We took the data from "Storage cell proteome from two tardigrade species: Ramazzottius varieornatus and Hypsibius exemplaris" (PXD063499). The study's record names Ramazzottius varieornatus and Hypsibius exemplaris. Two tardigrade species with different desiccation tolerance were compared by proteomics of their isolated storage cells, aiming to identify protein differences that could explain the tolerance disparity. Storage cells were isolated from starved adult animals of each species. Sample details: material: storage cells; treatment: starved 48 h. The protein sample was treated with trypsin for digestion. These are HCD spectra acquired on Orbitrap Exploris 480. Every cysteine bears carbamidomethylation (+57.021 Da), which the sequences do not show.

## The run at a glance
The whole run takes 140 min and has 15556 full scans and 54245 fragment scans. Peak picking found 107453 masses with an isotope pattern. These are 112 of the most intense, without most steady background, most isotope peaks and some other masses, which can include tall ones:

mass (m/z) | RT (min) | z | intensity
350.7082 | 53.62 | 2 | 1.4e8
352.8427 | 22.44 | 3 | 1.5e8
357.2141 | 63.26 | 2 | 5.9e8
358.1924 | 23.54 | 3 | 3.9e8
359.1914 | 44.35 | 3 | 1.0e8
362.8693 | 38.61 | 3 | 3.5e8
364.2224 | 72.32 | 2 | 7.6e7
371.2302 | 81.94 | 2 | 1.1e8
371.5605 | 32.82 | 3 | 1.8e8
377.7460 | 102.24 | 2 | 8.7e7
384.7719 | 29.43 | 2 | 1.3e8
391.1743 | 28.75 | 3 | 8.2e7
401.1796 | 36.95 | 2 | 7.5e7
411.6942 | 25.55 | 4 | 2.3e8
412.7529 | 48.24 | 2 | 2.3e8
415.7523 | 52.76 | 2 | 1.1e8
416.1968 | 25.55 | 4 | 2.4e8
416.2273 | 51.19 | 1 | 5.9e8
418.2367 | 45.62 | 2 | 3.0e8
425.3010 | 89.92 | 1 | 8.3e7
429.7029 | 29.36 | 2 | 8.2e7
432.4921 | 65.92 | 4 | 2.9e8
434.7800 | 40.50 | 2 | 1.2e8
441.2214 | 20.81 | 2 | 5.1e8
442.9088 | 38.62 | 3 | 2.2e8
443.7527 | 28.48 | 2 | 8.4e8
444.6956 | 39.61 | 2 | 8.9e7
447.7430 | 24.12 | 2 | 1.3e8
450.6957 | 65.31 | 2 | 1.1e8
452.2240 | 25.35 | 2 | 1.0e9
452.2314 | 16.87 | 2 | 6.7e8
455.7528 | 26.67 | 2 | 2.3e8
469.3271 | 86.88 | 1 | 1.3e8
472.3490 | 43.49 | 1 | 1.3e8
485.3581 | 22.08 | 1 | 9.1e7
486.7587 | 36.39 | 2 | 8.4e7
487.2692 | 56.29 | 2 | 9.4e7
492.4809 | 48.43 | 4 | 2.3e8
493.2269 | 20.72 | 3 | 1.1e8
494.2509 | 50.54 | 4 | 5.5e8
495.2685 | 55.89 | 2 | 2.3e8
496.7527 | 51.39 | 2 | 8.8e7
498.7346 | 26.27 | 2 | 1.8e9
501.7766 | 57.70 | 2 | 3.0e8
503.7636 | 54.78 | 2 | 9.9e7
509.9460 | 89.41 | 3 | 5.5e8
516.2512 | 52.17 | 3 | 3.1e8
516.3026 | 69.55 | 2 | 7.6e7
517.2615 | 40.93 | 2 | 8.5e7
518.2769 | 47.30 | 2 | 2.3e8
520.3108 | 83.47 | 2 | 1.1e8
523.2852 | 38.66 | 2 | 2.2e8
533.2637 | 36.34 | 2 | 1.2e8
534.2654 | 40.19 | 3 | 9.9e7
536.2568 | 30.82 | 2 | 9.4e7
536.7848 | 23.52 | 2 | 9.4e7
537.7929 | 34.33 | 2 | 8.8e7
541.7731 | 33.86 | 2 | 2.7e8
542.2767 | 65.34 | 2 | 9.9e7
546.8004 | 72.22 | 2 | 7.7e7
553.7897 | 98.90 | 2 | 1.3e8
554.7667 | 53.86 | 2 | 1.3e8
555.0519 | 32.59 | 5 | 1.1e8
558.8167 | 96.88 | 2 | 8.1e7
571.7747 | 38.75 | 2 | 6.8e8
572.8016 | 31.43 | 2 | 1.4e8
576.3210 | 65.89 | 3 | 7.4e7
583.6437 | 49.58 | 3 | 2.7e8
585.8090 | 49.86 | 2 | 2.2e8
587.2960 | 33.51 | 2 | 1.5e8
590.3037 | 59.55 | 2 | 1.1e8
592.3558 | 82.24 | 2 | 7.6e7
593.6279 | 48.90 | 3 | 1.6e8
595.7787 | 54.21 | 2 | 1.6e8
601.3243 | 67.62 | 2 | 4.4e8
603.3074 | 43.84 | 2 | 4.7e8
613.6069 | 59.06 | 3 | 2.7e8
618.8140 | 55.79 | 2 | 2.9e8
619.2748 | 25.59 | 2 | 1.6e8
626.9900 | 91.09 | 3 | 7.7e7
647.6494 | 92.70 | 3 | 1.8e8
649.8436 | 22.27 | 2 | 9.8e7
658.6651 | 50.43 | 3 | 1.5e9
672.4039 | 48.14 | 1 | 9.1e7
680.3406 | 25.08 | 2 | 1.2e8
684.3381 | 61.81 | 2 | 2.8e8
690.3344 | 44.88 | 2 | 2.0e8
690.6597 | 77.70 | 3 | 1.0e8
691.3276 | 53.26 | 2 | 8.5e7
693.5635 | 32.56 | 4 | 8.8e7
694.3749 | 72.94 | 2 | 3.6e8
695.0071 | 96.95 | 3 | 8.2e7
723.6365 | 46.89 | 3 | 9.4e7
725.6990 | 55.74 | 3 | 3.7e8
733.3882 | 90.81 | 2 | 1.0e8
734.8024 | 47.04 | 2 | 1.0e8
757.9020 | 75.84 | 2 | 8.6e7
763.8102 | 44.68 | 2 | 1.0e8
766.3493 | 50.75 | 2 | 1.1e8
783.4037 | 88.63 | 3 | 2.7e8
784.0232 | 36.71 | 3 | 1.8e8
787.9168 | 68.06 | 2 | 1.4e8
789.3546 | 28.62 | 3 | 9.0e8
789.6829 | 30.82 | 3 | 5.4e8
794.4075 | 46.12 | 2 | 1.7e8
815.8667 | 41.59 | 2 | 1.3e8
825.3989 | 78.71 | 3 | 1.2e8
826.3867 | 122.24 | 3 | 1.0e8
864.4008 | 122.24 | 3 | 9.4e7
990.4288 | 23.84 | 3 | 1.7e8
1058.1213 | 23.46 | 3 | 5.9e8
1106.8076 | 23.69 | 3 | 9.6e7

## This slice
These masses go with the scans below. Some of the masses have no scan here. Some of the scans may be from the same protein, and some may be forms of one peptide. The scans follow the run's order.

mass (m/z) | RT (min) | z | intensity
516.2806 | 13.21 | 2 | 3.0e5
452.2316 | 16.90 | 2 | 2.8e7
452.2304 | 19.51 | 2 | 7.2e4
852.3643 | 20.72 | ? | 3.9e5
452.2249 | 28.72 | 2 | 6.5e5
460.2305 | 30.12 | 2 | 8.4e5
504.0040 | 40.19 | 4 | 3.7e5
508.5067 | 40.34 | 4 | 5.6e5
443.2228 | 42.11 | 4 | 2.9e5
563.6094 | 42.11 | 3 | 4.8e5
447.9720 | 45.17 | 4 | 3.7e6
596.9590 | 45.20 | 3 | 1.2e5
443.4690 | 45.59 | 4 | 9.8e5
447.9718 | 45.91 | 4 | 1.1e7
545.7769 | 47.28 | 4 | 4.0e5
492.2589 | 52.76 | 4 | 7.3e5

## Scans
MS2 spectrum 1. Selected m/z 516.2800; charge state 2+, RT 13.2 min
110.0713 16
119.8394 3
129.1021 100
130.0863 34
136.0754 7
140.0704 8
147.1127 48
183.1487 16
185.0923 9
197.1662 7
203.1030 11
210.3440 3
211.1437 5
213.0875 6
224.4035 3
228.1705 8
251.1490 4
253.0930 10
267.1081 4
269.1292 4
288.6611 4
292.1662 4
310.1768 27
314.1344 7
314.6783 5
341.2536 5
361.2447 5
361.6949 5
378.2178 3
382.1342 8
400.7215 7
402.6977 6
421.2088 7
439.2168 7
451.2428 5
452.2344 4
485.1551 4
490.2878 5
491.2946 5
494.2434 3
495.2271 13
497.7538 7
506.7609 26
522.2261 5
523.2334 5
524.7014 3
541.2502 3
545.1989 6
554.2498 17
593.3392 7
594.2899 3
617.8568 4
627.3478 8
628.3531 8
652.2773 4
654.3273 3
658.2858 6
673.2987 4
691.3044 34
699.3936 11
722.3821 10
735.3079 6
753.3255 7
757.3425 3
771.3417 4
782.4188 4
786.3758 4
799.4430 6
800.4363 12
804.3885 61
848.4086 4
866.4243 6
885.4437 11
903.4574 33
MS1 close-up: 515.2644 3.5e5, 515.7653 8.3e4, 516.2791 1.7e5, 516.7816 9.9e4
Peptide: KVIHDEYK
Estimated probability: 99%
Source protein: Secretory-abundant heat soluble protein 1 (SAHS1, J7MFT5)
Annotated peaks: immonium H 110.0713, y1-H2O 129.1021, y1-NH3 130.0863, immonium Y 136.0754, y1 147.1127, b2-NH3 211.1437, b2 228.1705, int(IH) 251.1490, int(HD) 253.0930, b5-NH3++ 288.6611, y2-H2O 292.1662, y2 310.1768, b3 341.2536, b6++ 361.6949, int(HDE) 382.1342, y6++ 402.6977, y3-H2O 421.2088, y3 439.2168, y7++ 452.2344, int(HDEY) 545.1989, y4 554.2498, b5 593.3392, y5-H2O 673.2987, y5 691.3044, b6 722.3821, y6-H2O 786.3758, y6 804.3885, b7 885.4437, y7 903.4574

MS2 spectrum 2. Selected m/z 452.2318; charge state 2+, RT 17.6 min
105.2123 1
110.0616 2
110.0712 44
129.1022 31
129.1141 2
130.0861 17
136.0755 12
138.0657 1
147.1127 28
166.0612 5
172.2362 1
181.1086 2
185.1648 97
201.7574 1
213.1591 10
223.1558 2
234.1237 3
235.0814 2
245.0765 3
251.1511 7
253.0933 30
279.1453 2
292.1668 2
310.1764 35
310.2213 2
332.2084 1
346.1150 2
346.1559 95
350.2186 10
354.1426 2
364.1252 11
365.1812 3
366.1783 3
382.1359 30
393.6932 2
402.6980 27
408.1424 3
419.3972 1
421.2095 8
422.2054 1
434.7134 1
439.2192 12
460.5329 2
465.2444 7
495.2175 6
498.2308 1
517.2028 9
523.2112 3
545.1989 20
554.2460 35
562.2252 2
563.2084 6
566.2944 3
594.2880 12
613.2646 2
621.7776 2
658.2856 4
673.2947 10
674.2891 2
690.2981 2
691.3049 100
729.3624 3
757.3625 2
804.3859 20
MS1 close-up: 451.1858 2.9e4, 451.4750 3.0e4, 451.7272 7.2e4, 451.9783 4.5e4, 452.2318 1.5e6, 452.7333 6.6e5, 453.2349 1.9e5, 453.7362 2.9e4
Relative to scan 1, the neutral mass is about 128.10 Da lighter. The peaks in common include scan 1's y1, y2, y3, y4, y5, y6 and y6++. Moved by the same mass: scan 1's b3 to 213.1591 (b2 here), b5 to 465.2444 (b4 here), b6 to 594.2880 (b5 here).
Peptide: VIHDEYK
Estimated probability: 99%
Source protein: Secretory-abundant heat soluble protein 1 (SAHS1, J7MFT5)
Annotated peaks: immonium H 110.0712, y1-H2O 129.1022, y1-NH3 130.0861, immonium Y 136.0755, y1 147.1127, a2 185.1648, b2 213.1591, int(IH-CO) 223.1558, int(DE) 245.0765, int(IH) 251.1511, int(HD) 253.0933, y2-H2O 292.1668, y2 310.1764, b3-H2O 332.2084, y5++ 346.1559, b3 350.2186, int(HDE-H2O) 364.1252, int(IHD) 366.1783, int(HDE) 382.1359, y6-H2O++ 393.6932, y6++ 402.6980, int(DEY) 408.1424, y3-H2O 421.2095, y3 439.2192, b4 465.2444, int(IHDE) 495.2175, int(HDEY) 545.1989, y4 554.2460, a5 566.2944, b5 594.2880, y5-H2O 673.2947, y5 691.3049, y6 804.3859

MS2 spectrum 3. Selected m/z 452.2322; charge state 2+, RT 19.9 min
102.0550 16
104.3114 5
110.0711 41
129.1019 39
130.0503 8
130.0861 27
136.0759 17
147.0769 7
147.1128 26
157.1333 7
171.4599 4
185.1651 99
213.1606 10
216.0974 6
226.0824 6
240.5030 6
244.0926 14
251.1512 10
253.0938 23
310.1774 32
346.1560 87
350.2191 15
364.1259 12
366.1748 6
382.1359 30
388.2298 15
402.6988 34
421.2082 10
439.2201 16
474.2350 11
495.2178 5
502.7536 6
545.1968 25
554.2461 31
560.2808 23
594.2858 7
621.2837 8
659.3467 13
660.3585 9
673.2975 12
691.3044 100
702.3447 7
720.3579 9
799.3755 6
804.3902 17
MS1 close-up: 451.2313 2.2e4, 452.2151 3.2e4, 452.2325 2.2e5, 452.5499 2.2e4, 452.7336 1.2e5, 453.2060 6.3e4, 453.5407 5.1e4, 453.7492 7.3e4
The same precursor as scan 2, but 2 min later. Shared peaks include that scan's y1, y2, y3, y4, y5, y5++, y6 and y6++.
Peptide: VIHDEYK
Estimated probability: 99%
Source protein: Secretory-abundant heat soluble protein 1 (SAHS1, J7MFT5)
Annotated peaks: immonium E 102.0550, immonium H 110.0711, y1-H2O 129.1019, y1-NH3 130.0861, immonium Y 136.0759, y1 147.1128, a2 185.1651, b2 213.1606, int(IH) 251.1512, int(HD) 253.0938, y2 310.1774, y5++ 346.1560, b3 350.2191, int(HDE-H2O) 364.1259, int(IHD) 366.1748, int(HDE) 382.1359, y6++ 402.6988, y3-H2O 421.2082, y3 439.2201, int(IHDE) 495.2178, int(HDEY) 545.1968, y4 554.2461, b5 594.2858, y5-H2O 673.2975, y5 691.3044, y6 804.3902

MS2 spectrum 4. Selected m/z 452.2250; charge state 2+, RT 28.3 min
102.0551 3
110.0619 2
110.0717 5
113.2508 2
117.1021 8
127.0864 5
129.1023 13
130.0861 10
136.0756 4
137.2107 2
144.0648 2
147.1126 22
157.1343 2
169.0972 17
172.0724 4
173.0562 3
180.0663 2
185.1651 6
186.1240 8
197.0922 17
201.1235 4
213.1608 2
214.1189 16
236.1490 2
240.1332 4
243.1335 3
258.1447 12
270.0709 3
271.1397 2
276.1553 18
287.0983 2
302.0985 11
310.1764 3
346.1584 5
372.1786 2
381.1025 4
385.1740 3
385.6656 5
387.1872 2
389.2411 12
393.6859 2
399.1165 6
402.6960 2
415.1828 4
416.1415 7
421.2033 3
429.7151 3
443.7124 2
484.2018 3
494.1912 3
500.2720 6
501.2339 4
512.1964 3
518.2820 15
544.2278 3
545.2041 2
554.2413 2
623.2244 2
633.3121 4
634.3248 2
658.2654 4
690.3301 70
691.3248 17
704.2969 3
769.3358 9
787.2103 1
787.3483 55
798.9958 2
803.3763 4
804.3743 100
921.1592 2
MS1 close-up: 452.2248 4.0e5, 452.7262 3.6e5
Peptide: VNGDELEK
Estimated probability: 99%
Source protein: Secretory-abundant heat soluble protein 1 (SAHS1, J7MFT5)
Annotated peaks: immonium E 102.0551, y1-H2O 129.1023, y1-NH3 130.0861, y1 147.1126, int(NG) 172.0724, int(GD) 173.0562, a2 186.1240, b2-NH3 197.0922, b2 214.1189, int(EL) 243.1335, y2-H2O 258.1447, b3 271.1397, y2 276.1553, int(NGD) 287.0983, int(GDE) 302.0985, int(ELE) 372.1786, y3 389.2411, y7-H2O++ 393.6859, int(GDEL) 415.1828, int(NGDE) 416.1415, prec-NH3++ 443.7124, y4-H2O 500.2720, y4 518.2820, y5 633.3121, y6 690.3301, y7-NH3 787.3483, y7 804.3743

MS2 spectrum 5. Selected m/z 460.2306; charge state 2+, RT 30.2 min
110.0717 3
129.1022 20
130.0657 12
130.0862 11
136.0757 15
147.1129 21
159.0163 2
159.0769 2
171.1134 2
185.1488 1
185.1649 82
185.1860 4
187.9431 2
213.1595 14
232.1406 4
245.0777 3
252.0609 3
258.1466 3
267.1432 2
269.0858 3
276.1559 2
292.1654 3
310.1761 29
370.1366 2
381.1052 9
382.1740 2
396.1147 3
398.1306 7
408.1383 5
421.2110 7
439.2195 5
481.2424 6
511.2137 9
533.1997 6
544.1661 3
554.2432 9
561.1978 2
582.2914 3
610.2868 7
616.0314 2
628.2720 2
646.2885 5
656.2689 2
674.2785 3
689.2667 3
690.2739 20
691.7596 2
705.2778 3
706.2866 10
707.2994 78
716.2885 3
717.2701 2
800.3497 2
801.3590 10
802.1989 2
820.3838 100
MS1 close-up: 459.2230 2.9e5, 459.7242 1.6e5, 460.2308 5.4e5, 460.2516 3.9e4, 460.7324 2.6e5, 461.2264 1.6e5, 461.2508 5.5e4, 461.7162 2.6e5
Relative to scan 3, the neutral mass is about 16.00 Da heavier. Recurring here: that scan's b2, y1, y2, y3 and y4. Moved by the same mass: that scan's b5 to 610.2868, y5 to 707.2994, y6 to 820.3838.
Peptide: VIH[Oxidation]DEYK
Estimated probability: 90%
Source protein: Secretory-abundant heat soluble protein 1 (SAHS1, J7MFT5)
Annotated peaks: immonium H 110.0717, y1-H2O 129.1022, y1-NH3 130.0862, immonium Y 136.0757, y1 147.1129, a2 185.1649, b2 213.1595, int(DE) 245.0777, int(IH[Oxidation]) 267.1432, int(H[Oxidation]D) 269.0858, y2-H2O 292.1654, y2 310.1761, int(IH[Oxidation]D) 382.1740, int(H[Oxidation]DE) 398.1306, int(DEY) 408.1383, y3-H2O 421.2110, y3 439.2195, b4 481.2424, int(IH[Oxidation]DE) 511.2137, y4 554.2432, int(H[Oxidation]DEY) 561.1978, a5 582.2914, b5 610.2868, y5-NH3 690.2739, y5 707.2994, y6 820.3838

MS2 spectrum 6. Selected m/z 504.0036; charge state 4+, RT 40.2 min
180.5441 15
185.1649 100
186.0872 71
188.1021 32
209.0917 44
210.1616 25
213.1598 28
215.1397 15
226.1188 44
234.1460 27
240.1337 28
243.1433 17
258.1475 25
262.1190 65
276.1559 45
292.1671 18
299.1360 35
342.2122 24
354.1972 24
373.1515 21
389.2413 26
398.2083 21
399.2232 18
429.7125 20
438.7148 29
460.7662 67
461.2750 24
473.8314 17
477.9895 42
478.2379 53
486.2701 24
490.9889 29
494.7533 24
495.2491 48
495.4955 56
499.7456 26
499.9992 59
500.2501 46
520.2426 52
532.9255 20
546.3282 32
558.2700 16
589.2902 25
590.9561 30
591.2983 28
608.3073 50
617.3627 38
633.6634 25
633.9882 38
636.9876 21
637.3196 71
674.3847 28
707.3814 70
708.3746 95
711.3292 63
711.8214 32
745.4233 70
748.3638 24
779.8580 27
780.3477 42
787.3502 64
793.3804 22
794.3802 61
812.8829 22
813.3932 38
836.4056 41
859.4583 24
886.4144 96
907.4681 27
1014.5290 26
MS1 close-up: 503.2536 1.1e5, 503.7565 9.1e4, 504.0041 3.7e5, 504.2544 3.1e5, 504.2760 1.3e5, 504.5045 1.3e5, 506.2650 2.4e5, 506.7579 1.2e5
Peptide: NKVIHDEYKVN[Ammonia-loss]GDELEK
Estimated probability: 70%
Other possibilities: something else, probability 30%
Source protein: Secretory-abundant heat soluble protein 1 (SAHS1, J7MFT5), if the peptide is right
Annotated peaks: b2-NH3 226.1188, b2 243.1433, y2-H2O 258.1475, y2 276.1559, b3 342.2122, b6++ 354.1972, y3 389.2413, prec-NH3++++ 499.7456, prec-NH3++++ isotope 499.9992, b8++ 500.2501, y13+++ 520.2426, y10++ 589.2902, y15+++ 590.9561, y16+++ 633.6634, b6 707.3814, y12++ 711.3292, b13++ 748.3638, y13++ 779.8580, y7 787.3502, b14++ 812.8829, y14++ 836.4056, y8 886.4144, y9 1014.5290

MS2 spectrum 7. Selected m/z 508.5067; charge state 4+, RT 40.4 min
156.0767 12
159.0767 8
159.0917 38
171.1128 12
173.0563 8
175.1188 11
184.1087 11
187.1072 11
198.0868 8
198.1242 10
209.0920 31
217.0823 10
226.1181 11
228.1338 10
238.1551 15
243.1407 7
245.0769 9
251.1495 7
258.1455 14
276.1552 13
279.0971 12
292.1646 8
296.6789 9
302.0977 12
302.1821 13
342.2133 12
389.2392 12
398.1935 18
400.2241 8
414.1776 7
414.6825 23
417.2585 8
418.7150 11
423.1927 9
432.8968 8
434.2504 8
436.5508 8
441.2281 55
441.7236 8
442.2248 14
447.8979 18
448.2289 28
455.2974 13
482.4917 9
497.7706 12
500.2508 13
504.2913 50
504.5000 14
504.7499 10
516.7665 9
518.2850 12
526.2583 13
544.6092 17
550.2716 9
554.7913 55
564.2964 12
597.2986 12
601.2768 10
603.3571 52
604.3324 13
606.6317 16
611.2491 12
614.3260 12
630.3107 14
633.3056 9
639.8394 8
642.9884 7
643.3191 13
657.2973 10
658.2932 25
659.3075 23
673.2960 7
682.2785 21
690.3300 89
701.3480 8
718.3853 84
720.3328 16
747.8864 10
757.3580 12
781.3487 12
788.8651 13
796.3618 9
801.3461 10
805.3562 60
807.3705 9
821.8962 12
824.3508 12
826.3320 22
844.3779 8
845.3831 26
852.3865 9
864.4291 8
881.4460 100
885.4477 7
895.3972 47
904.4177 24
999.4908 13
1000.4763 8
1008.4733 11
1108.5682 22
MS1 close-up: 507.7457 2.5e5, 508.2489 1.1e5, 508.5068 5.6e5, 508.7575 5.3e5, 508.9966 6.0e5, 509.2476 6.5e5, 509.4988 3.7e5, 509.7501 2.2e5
Compared with scan 4, this peptide measures about 1127.56 Da heavier. The peaks in common include scan 4's y2, y3, y4, y5 and y6.
Peptide: NKVIHDEYKVN[Deamidated]GDELEK
Estimated probability: 99%
Source protein: Secretory-abundant heat soluble protein 1 (SAHS1, J7MFT5)
Annotated peaks: b5+++ 198.1242, b2-NH3 226.1181, b2 243.1407, y2-H2O 258.1455, y2 276.1552, b5++ 296.6789, int(GDE) 302.0977, b3 342.2133, y3 389.2392, b7++ 418.7150, b11+++ 447.8979, b11+++ isotope 448.2289, b4 455.2974, b8++ 500.2508, y9++ 516.7665, y4 518.2850, b9++ 564.2964, y5 633.3056, y6-NH3 673.2960, y6 690.3300, y12++ 720.3328, b13++ 757.3580, y13++ 788.8651, y7 805.3562, b14++ 821.8962, y8 904.4177, b8 999.4908

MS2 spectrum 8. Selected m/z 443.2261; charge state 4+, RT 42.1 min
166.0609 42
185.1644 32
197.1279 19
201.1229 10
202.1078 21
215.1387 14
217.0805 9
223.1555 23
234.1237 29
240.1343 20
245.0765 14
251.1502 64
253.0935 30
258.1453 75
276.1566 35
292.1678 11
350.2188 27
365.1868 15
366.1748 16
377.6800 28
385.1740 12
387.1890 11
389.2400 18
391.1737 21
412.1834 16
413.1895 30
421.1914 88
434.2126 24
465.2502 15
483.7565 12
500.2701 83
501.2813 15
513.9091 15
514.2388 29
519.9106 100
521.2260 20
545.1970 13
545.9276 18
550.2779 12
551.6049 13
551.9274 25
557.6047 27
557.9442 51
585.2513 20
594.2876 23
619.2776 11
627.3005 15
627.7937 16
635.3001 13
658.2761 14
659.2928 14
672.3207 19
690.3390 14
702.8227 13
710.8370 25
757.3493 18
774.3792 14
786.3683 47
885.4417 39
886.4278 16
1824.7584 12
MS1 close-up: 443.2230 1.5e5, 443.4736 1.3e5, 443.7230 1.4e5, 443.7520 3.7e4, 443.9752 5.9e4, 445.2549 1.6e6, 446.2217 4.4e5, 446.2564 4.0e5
Relative to scan 2, the neutral mass is about 866.43 Da heavier. The peaks in common include that scan's b3, b4 and b5.
Peptide: VIHDEYKVNGDE[Dehydrated]LEK
Estimated probability: 60%
Other possibilities: VIHDEYKVNGD[Dehydrated]ELEK, probability 25%; something else, probability 15%
The fragments leave the site open.
Source protein: Secretory-abundant heat soluble protein 1 (SAHS1, J7MFT5)
Annotated peaks, assuming the first: a2 185.1644, int(DE-CO) 217.0805, int(IH-CO) 223.1555, int(DE) 245.0765, int(IH) 251.1502, int(HD) 253.0935, y2-H2O 258.1453, y2 276.1566, int(YK) 292.1678, b3 350.2188, int(IHD) 366.1748, y7-NH3++ 385.1740, y3 389.2400, y8-H2O++ 434.2126, b4 465.2502, b8-H2O++ 483.7565, y4 500.2701, y13+++ 519.9106, int(HDEY) 545.1970, y14+++ 557.6047, y14+++ isotope 557.9442, b5 594.2876, b11-NH3++ 627.3005, y6 672.3207, y12++ 710.8370, b6 757.3493, y7 786.3683, b7 885.4417

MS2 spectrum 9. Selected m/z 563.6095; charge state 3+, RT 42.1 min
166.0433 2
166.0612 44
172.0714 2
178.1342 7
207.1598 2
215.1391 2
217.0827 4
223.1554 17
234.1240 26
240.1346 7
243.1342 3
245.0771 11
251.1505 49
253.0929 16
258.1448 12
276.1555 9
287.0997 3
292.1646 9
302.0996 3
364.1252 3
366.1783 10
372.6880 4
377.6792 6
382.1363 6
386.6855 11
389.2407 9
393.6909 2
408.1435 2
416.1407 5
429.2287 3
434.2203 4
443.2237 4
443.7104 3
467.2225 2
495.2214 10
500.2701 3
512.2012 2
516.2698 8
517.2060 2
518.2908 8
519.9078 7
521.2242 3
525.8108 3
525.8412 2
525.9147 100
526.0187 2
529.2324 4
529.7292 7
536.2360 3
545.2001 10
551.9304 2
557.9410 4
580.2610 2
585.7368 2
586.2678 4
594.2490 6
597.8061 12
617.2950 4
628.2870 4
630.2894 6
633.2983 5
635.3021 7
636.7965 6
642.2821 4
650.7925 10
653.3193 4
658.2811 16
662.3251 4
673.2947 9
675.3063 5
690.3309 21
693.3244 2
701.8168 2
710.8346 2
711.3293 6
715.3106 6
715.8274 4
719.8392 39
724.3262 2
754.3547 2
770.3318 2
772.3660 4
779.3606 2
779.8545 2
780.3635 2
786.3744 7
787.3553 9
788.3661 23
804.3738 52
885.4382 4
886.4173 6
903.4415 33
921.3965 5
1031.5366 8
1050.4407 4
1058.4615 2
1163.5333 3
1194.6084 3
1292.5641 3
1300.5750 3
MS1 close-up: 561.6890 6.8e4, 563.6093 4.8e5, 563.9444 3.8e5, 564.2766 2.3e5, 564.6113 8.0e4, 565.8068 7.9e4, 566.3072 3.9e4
Against scan 4, this peptide measures about 785.37 Da heavier. Shared peaks include that scan's y2, y3, y4, y5, y6 and y7.
Peptide: IHDEYKVNGDELEK
Estimated probability: 99%
Source protein: Secretory-abundant heat soluble protein 1 (SAHS1, J7MFT5)
Annotated peaks: int(NG) 172.0714, int(EL-CO) 215.1391, int(DE-CO) 217.0827, a2 223.1554, int(EL) 243.1342, int(DE) 245.0771, b2 251.1505, int(HD) 253.0929, y2-H2O 258.1448, y2 276.1555, int(NGD) 287.0997, int(YK) 292.1646, int(GDE) 302.0996, int(HDE-H2O) 364.1252, b3 366.1783, int(HDE) 382.1363, y3 389.2407, b6++ 393.6909, int(DEY) 408.1435, int(NGDE) 416.1407, b7-H2O++ 434.2203, b7++ 443.2237, y8-NH3++ 443.7104, a4 467.2225, b4 495.2214, y4-H2O 500.2701, y9++ 516.2698, y4 518.2908, y13+++ 525.9147, int(DEYK) 536.2360, int(HDEY) 545.2001, prec-NH3+++ 557.9410, b10++ 586.2678, y10++ 597.8061, a5 630.2894, y5 633.2983, b11-NH3++ 642.2821, b11++ 650.7925, y11-H2O++ 653.3193, b5 658.2811, y11++ 662.3251, y6-NH3 673.2947, y6 690.3309, y12-H2O++ 710.8346, y12-NH3++ 711.3293, y12++ 719.8392, y13-H2O++ 779.3606, y13-NH3++ 779.8545, b6 786.3744, y7-NH3 787.3553, y13++ 788.3661, y7 804.3738, b7 885.4382, y8-NH3 886.4173, y8 903.4415, y9 1031.5366, y10 1194.6084, b11 1300.5750

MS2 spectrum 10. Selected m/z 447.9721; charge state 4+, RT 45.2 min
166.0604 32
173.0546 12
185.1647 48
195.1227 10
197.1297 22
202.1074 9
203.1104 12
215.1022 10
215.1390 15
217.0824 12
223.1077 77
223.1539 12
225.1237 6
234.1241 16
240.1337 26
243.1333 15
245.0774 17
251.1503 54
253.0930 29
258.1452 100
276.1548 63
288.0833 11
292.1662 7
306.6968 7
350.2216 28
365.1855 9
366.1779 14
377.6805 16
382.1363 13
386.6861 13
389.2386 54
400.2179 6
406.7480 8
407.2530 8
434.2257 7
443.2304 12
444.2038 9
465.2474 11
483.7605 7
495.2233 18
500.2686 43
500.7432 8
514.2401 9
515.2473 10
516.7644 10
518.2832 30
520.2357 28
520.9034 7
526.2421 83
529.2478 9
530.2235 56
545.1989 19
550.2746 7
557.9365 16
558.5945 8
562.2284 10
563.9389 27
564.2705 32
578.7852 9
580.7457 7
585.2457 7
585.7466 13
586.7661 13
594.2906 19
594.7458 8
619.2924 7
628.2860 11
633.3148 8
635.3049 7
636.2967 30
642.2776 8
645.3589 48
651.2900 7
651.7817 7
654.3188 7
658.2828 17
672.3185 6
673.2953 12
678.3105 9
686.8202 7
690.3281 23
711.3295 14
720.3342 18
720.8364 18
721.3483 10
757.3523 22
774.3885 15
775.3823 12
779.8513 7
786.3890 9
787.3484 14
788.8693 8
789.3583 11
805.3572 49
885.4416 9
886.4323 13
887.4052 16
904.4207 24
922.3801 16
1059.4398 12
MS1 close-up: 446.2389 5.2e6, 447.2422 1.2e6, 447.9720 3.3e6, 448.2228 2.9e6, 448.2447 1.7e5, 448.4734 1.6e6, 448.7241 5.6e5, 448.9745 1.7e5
Relative to scan 7, the neutral mass is about 242.14 Da lighter. Shared peaks include scan 7's y4, y5, y6, y7, y8, y9++, y12++ and y13++. Shifted by that mass, divided by the ion's charge: that scan's b8 to 757.3523 (b6 here), b9++ to 443.2304 (b7++ here), b13++ to 636.2967 (b11++ here).
Peptide: VIHDEYKVN[Deamidated]GDELEK
Estimated probability: 99%
Source protein: Secretory-abundant heat soluble protein 1 (SAHS1, J7MFT5)
Annotated peaks: int(N[Deamidated]G) 173.0546, a2 185.1647, y3++ 195.1227, int(VN[Deamidated]) 215.1022, int(EL-CO) 215.1390, int(DE-CO) 217.0824, int(IH-CO) 223.1539, int(EL-H2O) 225.1237, int(EL) 243.1333, int(DE) 245.0774, int(IH) 251.1503, int(HD) 253.0930, y2-H2O 258.1452, y2 276.1548, int(N[Deamidated]GD) 288.0833, int(YK) 292.1662, b3 350.2216, int(IHD) 366.1779, int(HDE) 382.1363, y3 389.2386, int(KVN[Deamidated]G) 400.2179, b7-H2O++ 434.2257, b7++ 443.2304, y8-NH3++ 444.2038, b4 465.2474, b8-H2O++ 483.7605, int(IHDE) 495.2233, y4-H2O 500.2686, y9++ 516.7644, y4 518.2832, y13+++ 526.2421, int(HDEY) 545.1989, b9++ 550.2746, y14+++ 563.9389, y14+++ isotope 564.2705, b10++ 578.7852, b5 594.2906, y5 633.3148, b11++ 636.2967, y6-H2O 672.3185, y6-NH3 673.2953, y6 690.3281, y12-H2O++ 711.3295, y12++ 720.3342, y12++ isotope 720.8364, b6 757.3523, y13-H2O++ 779.8513, y7-H2O 787.3484, y13++ 788.8693, y7 805.3572, b7 885.4416, y8-H2O 886.4323, y8-NH3 887.4052, y8 904.4207

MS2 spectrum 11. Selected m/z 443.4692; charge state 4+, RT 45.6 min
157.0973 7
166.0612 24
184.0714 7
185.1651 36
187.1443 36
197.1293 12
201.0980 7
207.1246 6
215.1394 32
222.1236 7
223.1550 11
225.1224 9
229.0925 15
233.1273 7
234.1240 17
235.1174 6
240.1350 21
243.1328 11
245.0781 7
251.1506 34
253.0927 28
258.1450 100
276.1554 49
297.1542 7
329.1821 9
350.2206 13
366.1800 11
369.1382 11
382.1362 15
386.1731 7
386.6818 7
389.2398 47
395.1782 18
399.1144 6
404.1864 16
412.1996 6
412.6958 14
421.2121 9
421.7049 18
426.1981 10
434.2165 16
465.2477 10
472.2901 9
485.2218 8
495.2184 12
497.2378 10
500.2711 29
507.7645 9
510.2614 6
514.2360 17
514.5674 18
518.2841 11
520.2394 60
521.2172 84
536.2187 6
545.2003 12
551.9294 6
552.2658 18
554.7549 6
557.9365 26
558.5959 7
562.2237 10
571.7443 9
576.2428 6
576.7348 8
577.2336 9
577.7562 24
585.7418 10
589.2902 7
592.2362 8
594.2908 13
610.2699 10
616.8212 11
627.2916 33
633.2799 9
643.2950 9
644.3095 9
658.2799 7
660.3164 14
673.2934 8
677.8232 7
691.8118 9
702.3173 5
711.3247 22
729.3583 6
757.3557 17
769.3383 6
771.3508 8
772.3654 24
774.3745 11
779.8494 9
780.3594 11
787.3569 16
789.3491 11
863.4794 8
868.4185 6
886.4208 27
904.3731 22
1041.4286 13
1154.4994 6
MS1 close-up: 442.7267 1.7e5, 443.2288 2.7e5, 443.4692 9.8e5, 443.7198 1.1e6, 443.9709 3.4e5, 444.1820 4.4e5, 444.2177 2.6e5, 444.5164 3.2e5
Compared with scan 10, the neutral mass is about 18.01 Da lighter. Recurring here: that scan's b3, b4, b5, b6, y2, y3 and y4. Moved by the same mass, divided by the ion's charge: scan 10's b11++ to 627.2916, y7 to 787.3569, y8 to 886.4208, y9++ to 507.7645, y12++ to 711.3247.
Peptide: VIHDEYKVN[Ammonia-loss]GDELEK
Estimated probability: 70%
Other possibilities: something else, probability 30%
Source protein: Secretory-abundant heat soluble protein 1 (SAHS1, J7MFT5), if the peptide is right
Annotated peaks: a2 185.1651, b4++ 233.1273, y2-H2O 258.1450, y2 276.1554, b3 350.2206, int(IHD) 366.1800, int(HDE) 382.1362, y3 389.2398, int(N[Ammonia-loss]GDE) 399.1144, int(EYK) 421.2121, b7-H2O++ 434.2165, b4 465.2477, int(IHDE) 495.2184, y4-H2O 500.2711, y9++ 507.7645, y4 518.2841, y13+++ 520.2394, int(HDEY) 545.2003, y14+++ 557.9365, y10++ 589.2902, b5 594.2908, b11++ 627.2916, b12++ 691.8118, y12-H2O++ 702.3173, y12++ 711.3247, a6 729.3583, b6 757.3557, y7-H2O 769.3383, y13-NH3++ 771.3508, y13++ 779.8494, y7 787.3569, b7-NH3 868.4185, y8 886.4208

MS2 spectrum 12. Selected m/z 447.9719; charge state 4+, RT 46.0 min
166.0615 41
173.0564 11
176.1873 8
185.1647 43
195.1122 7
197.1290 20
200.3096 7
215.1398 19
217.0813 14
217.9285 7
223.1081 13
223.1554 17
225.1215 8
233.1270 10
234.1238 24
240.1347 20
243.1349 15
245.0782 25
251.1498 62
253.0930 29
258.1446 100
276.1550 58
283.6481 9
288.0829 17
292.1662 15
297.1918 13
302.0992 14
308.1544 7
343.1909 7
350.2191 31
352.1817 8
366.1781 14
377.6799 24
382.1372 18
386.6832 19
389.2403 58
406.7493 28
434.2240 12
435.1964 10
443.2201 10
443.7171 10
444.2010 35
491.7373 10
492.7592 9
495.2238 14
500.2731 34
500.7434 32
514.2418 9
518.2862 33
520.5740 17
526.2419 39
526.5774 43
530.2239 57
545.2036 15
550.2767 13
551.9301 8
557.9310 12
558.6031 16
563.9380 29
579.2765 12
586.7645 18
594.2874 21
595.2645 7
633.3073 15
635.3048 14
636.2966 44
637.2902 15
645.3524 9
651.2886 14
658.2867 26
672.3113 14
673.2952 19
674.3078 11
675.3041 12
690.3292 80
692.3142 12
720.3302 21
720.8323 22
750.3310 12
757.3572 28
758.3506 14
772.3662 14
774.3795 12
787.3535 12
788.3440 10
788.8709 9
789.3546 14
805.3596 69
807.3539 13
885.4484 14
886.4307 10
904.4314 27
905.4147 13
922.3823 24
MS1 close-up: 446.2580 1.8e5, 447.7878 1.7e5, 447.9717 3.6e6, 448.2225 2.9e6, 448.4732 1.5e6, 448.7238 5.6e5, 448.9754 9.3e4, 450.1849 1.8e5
Same precursor as scan 10. The peaks in common include that scan's y5, y6, y7, y8, y12++, y13++, y13+++ and y14+++.
Peptide: VIHDEYKVN[Deamidated]GDELEK
Estimated probability: 99%
Source protein: Secretory-abundant heat soluble protein 1 (SAHS1, J7MFT5)
Annotated peaks: int(N[Deamidated]G) 173.0564, a2 185.1647, int(EL-CO) 215.1398, int(DE-CO) 217.0813, int(IH-CO) 223.1554, int(EL-H2O) 225.1215, b4++ 233.1270, int(EL) 243.1349, int(DE) 245.0782, int(IH) 251.1498, int(HD) 253.0930, y2-H2O 258.1446, y2 276.1550, int(N[Deamidated]GD) 288.0829, int(YK) 292.1662, int(GDE) 302.0992, y5-H2O++ 308.1544, b3 350.2191, int(IHD) 366.1781, int(HDE) 382.1372, y3 389.2403, b7-H2O++ 434.2240, b7++ 443.2201, prec-NH3++++ 443.7171, y8-NH3++ 444.2010, b8++ 492.7592, int(IHDE) 495.2238, y4-H2O 500.2731, y4 518.2862, y13+++ 526.2419, y13+++ isotope 526.5774, int(HDEY) 545.2036, b9++ 550.2767, y14+++ 563.9380, b5 594.2874, y5 633.3073, b11++ 636.2966, y6-H2O 672.3113, y6-NH3 673.2952, y6 690.3292, b12-NH3++ 692.3142, y12++ 720.3302, y12++ isotope 720.8323, b6 757.3572, y7-H2O 787.3535, y7-NH3 788.3440, y13++ 788.8709, y7 805.3596, b7 885.4484, y8-H2O 886.4307, y8 904.4314

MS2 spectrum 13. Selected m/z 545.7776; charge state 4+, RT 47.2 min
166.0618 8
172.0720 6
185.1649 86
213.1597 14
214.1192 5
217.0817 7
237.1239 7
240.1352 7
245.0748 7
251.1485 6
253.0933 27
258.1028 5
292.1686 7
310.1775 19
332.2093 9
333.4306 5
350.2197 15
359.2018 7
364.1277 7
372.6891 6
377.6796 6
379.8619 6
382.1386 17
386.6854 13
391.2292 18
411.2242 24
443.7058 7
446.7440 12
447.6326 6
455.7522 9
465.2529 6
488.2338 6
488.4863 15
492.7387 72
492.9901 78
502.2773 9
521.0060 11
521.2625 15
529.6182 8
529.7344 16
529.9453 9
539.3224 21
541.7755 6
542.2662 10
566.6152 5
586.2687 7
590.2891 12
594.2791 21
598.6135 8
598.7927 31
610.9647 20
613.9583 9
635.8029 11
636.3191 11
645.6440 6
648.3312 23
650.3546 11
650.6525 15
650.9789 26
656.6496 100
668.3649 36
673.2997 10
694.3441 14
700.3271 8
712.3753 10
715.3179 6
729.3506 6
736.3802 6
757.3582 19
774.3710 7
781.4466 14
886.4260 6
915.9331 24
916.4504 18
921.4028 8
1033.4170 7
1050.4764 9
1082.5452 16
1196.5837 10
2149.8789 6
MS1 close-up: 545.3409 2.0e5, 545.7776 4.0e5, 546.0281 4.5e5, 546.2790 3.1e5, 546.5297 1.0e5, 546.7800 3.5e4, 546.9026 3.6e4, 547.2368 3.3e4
Relative to scan 3, this peptide measures about 1276.63 Da heavier. Shared peaks include that scan's b2, b3, b5 and y2.
Peptide: VIHDEYKVNGDELEKTYK
Estimated probability: 99%
Source protein: Secretory-abundant heat soluble protein 1 (SAHS1, J7MFT5)
Annotated peaks: int(NG) 172.0720, a2 185.1649, b2 213.1597, int(VN) 214.1192, int(IH) 251.1485, int(HD) 253.0933, y2-H2O 292.1686, y2 310.1775, b3-H2O 332.2093, b3 350.2197, int(HDE-H2O) 364.1277, int(HDE) 382.1386, y6++ 391.2292, y3 411.2242, y7-H2O++ 446.7440, y7++ 455.7522, b4 465.2529, y16++++ 492.7387, y16++++ isotope 492.9901, y4 539.3224, y9++ 541.7755, y10-NH3++ 590.2891, b5 594.2791, y10++ 598.7927, y15+++ 610.9647, b11++ 635.8029, y11++ 648.3312, y5-H2O 650.3546, y16+++ 656.6496, y5 668.3649, y17+++ 694.3441, b12++ 700.3271, y12++ 712.3753, b6 757.3582, y6 781.4466, y15++ 915.9331, y9 1082.5452, y10 1196.5837

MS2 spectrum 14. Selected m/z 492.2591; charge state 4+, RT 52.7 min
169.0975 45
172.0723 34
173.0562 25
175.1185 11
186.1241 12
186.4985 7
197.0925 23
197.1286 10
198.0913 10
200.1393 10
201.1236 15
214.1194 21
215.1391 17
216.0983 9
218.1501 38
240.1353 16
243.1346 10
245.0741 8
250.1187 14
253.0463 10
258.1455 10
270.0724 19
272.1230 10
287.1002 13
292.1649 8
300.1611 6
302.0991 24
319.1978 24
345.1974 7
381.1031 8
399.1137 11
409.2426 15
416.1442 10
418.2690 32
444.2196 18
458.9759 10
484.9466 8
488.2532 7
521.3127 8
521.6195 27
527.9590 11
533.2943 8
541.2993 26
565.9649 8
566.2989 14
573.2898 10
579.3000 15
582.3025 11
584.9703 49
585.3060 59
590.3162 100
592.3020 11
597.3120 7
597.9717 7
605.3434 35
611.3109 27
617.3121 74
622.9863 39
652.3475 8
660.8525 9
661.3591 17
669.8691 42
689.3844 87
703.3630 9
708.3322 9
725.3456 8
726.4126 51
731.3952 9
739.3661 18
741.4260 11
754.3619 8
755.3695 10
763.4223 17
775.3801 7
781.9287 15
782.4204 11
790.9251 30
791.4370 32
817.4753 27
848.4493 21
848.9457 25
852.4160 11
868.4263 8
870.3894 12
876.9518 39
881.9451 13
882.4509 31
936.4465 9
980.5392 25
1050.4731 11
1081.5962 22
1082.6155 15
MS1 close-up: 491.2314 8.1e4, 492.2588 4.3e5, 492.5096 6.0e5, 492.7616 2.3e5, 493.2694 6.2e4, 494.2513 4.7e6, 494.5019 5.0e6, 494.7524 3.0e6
Peptide: VNGDELEKTYKVGDVTAK
Estimated probability: 99%
Source protein: Secretory-abundant heat soluble protein 1 (SAHS1, J7MFT5)
Annotated peaks: int(NG) 172.0723, int(GD) 173.0562, a2 186.1241, b2-NH3 197.0925, y2-H2O 200.1393, y2-NH3 201.1236, b2 214.1194, int(EL-CO) 215.1391, y2 218.1501, int(EL) 243.1346, y5-H2O++ 258.1455, int(VGD) 272.1230, int(NGD) 287.1002, int(YK) 292.1649, int(GDE) 302.0991, y3 319.1978, y7++ 345.1974, y8++ 409.2426, int(NGDE) 416.1442, y4 418.2690, int(KTYK) 521.3127, y5 533.2943, y10++ 541.2993, y15+++ 565.9649, y15+++ isotope 566.2989, y6-NH3 573.2898, y16+++ 584.9703, y16+++ isotope 585.3060, y6 590.3162, y11++ 605.3434, y17+++ 622.9863, y12-H2O++ 660.8525, y12-NH3++ 661.3591, y12++ 669.8691, y7 689.3844, y13++ 726.4126, y14-H2O++ 781.9287, y14-NH3++ 782.4204, y14++ 790.9251, y8 817.4753, y15++ 848.4493, y15++ isotope 848.9457, y16-NH3++ 868.4263, y16++ 876.9518, y9 980.5392, y10 1081.5962

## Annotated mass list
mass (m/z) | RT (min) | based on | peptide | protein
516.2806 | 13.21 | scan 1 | KVIHDEYK | SAHS1
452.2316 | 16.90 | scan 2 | VIHDEYK | SAHS1
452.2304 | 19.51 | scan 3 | VIHDEYK | SAHS1
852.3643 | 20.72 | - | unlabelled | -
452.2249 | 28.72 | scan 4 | VNGDELEK | SAHS1
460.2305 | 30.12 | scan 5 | VIH[Oxidation]DEYK | SAHS1
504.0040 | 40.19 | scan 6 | NKVIHDEYKVN[Ammonia-loss]GDELEK (uncertain) | SAHS1, if the peptide is right
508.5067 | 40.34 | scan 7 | NKVIHDEYKVN[Deamidated]GDELEK | SAHS1
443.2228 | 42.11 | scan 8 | VIHDEYKVNGDE[Dehydrated]LEK (site uncertain) | SAHS1
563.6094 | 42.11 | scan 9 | IHDEYKVNGDELEK | SAHS1
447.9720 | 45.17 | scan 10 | VIHDEYKVN[Deamidated]GDELEK | SAHS1
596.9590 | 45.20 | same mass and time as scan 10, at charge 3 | VIHDEYKVN[Deamidated]GDELEK | SAHS1
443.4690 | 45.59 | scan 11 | VIHDEYKVN[Ammonia-loss]GDELEK (uncertain) | SAHS1, if the peptide is right
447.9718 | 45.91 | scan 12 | VIHDEYKVN[Deamidated]GDELEK | SAHS1
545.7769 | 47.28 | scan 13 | VIHDEYKVNGDELEKTYK | SAHS1
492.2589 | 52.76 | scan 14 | VNGDELEKTYKVGDVTAK | SAHS1

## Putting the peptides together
- Scans 1, 2, 3, 4, 5, 7, 8, 9, 10, 12, 13 and 14: 8 peptides of Secretory-abundant heat soluble protein 1 (SAHS1, J7MFT5). These scans cover residues 134-160 of its 169 residues. Scans 6 and 11 may belong here too.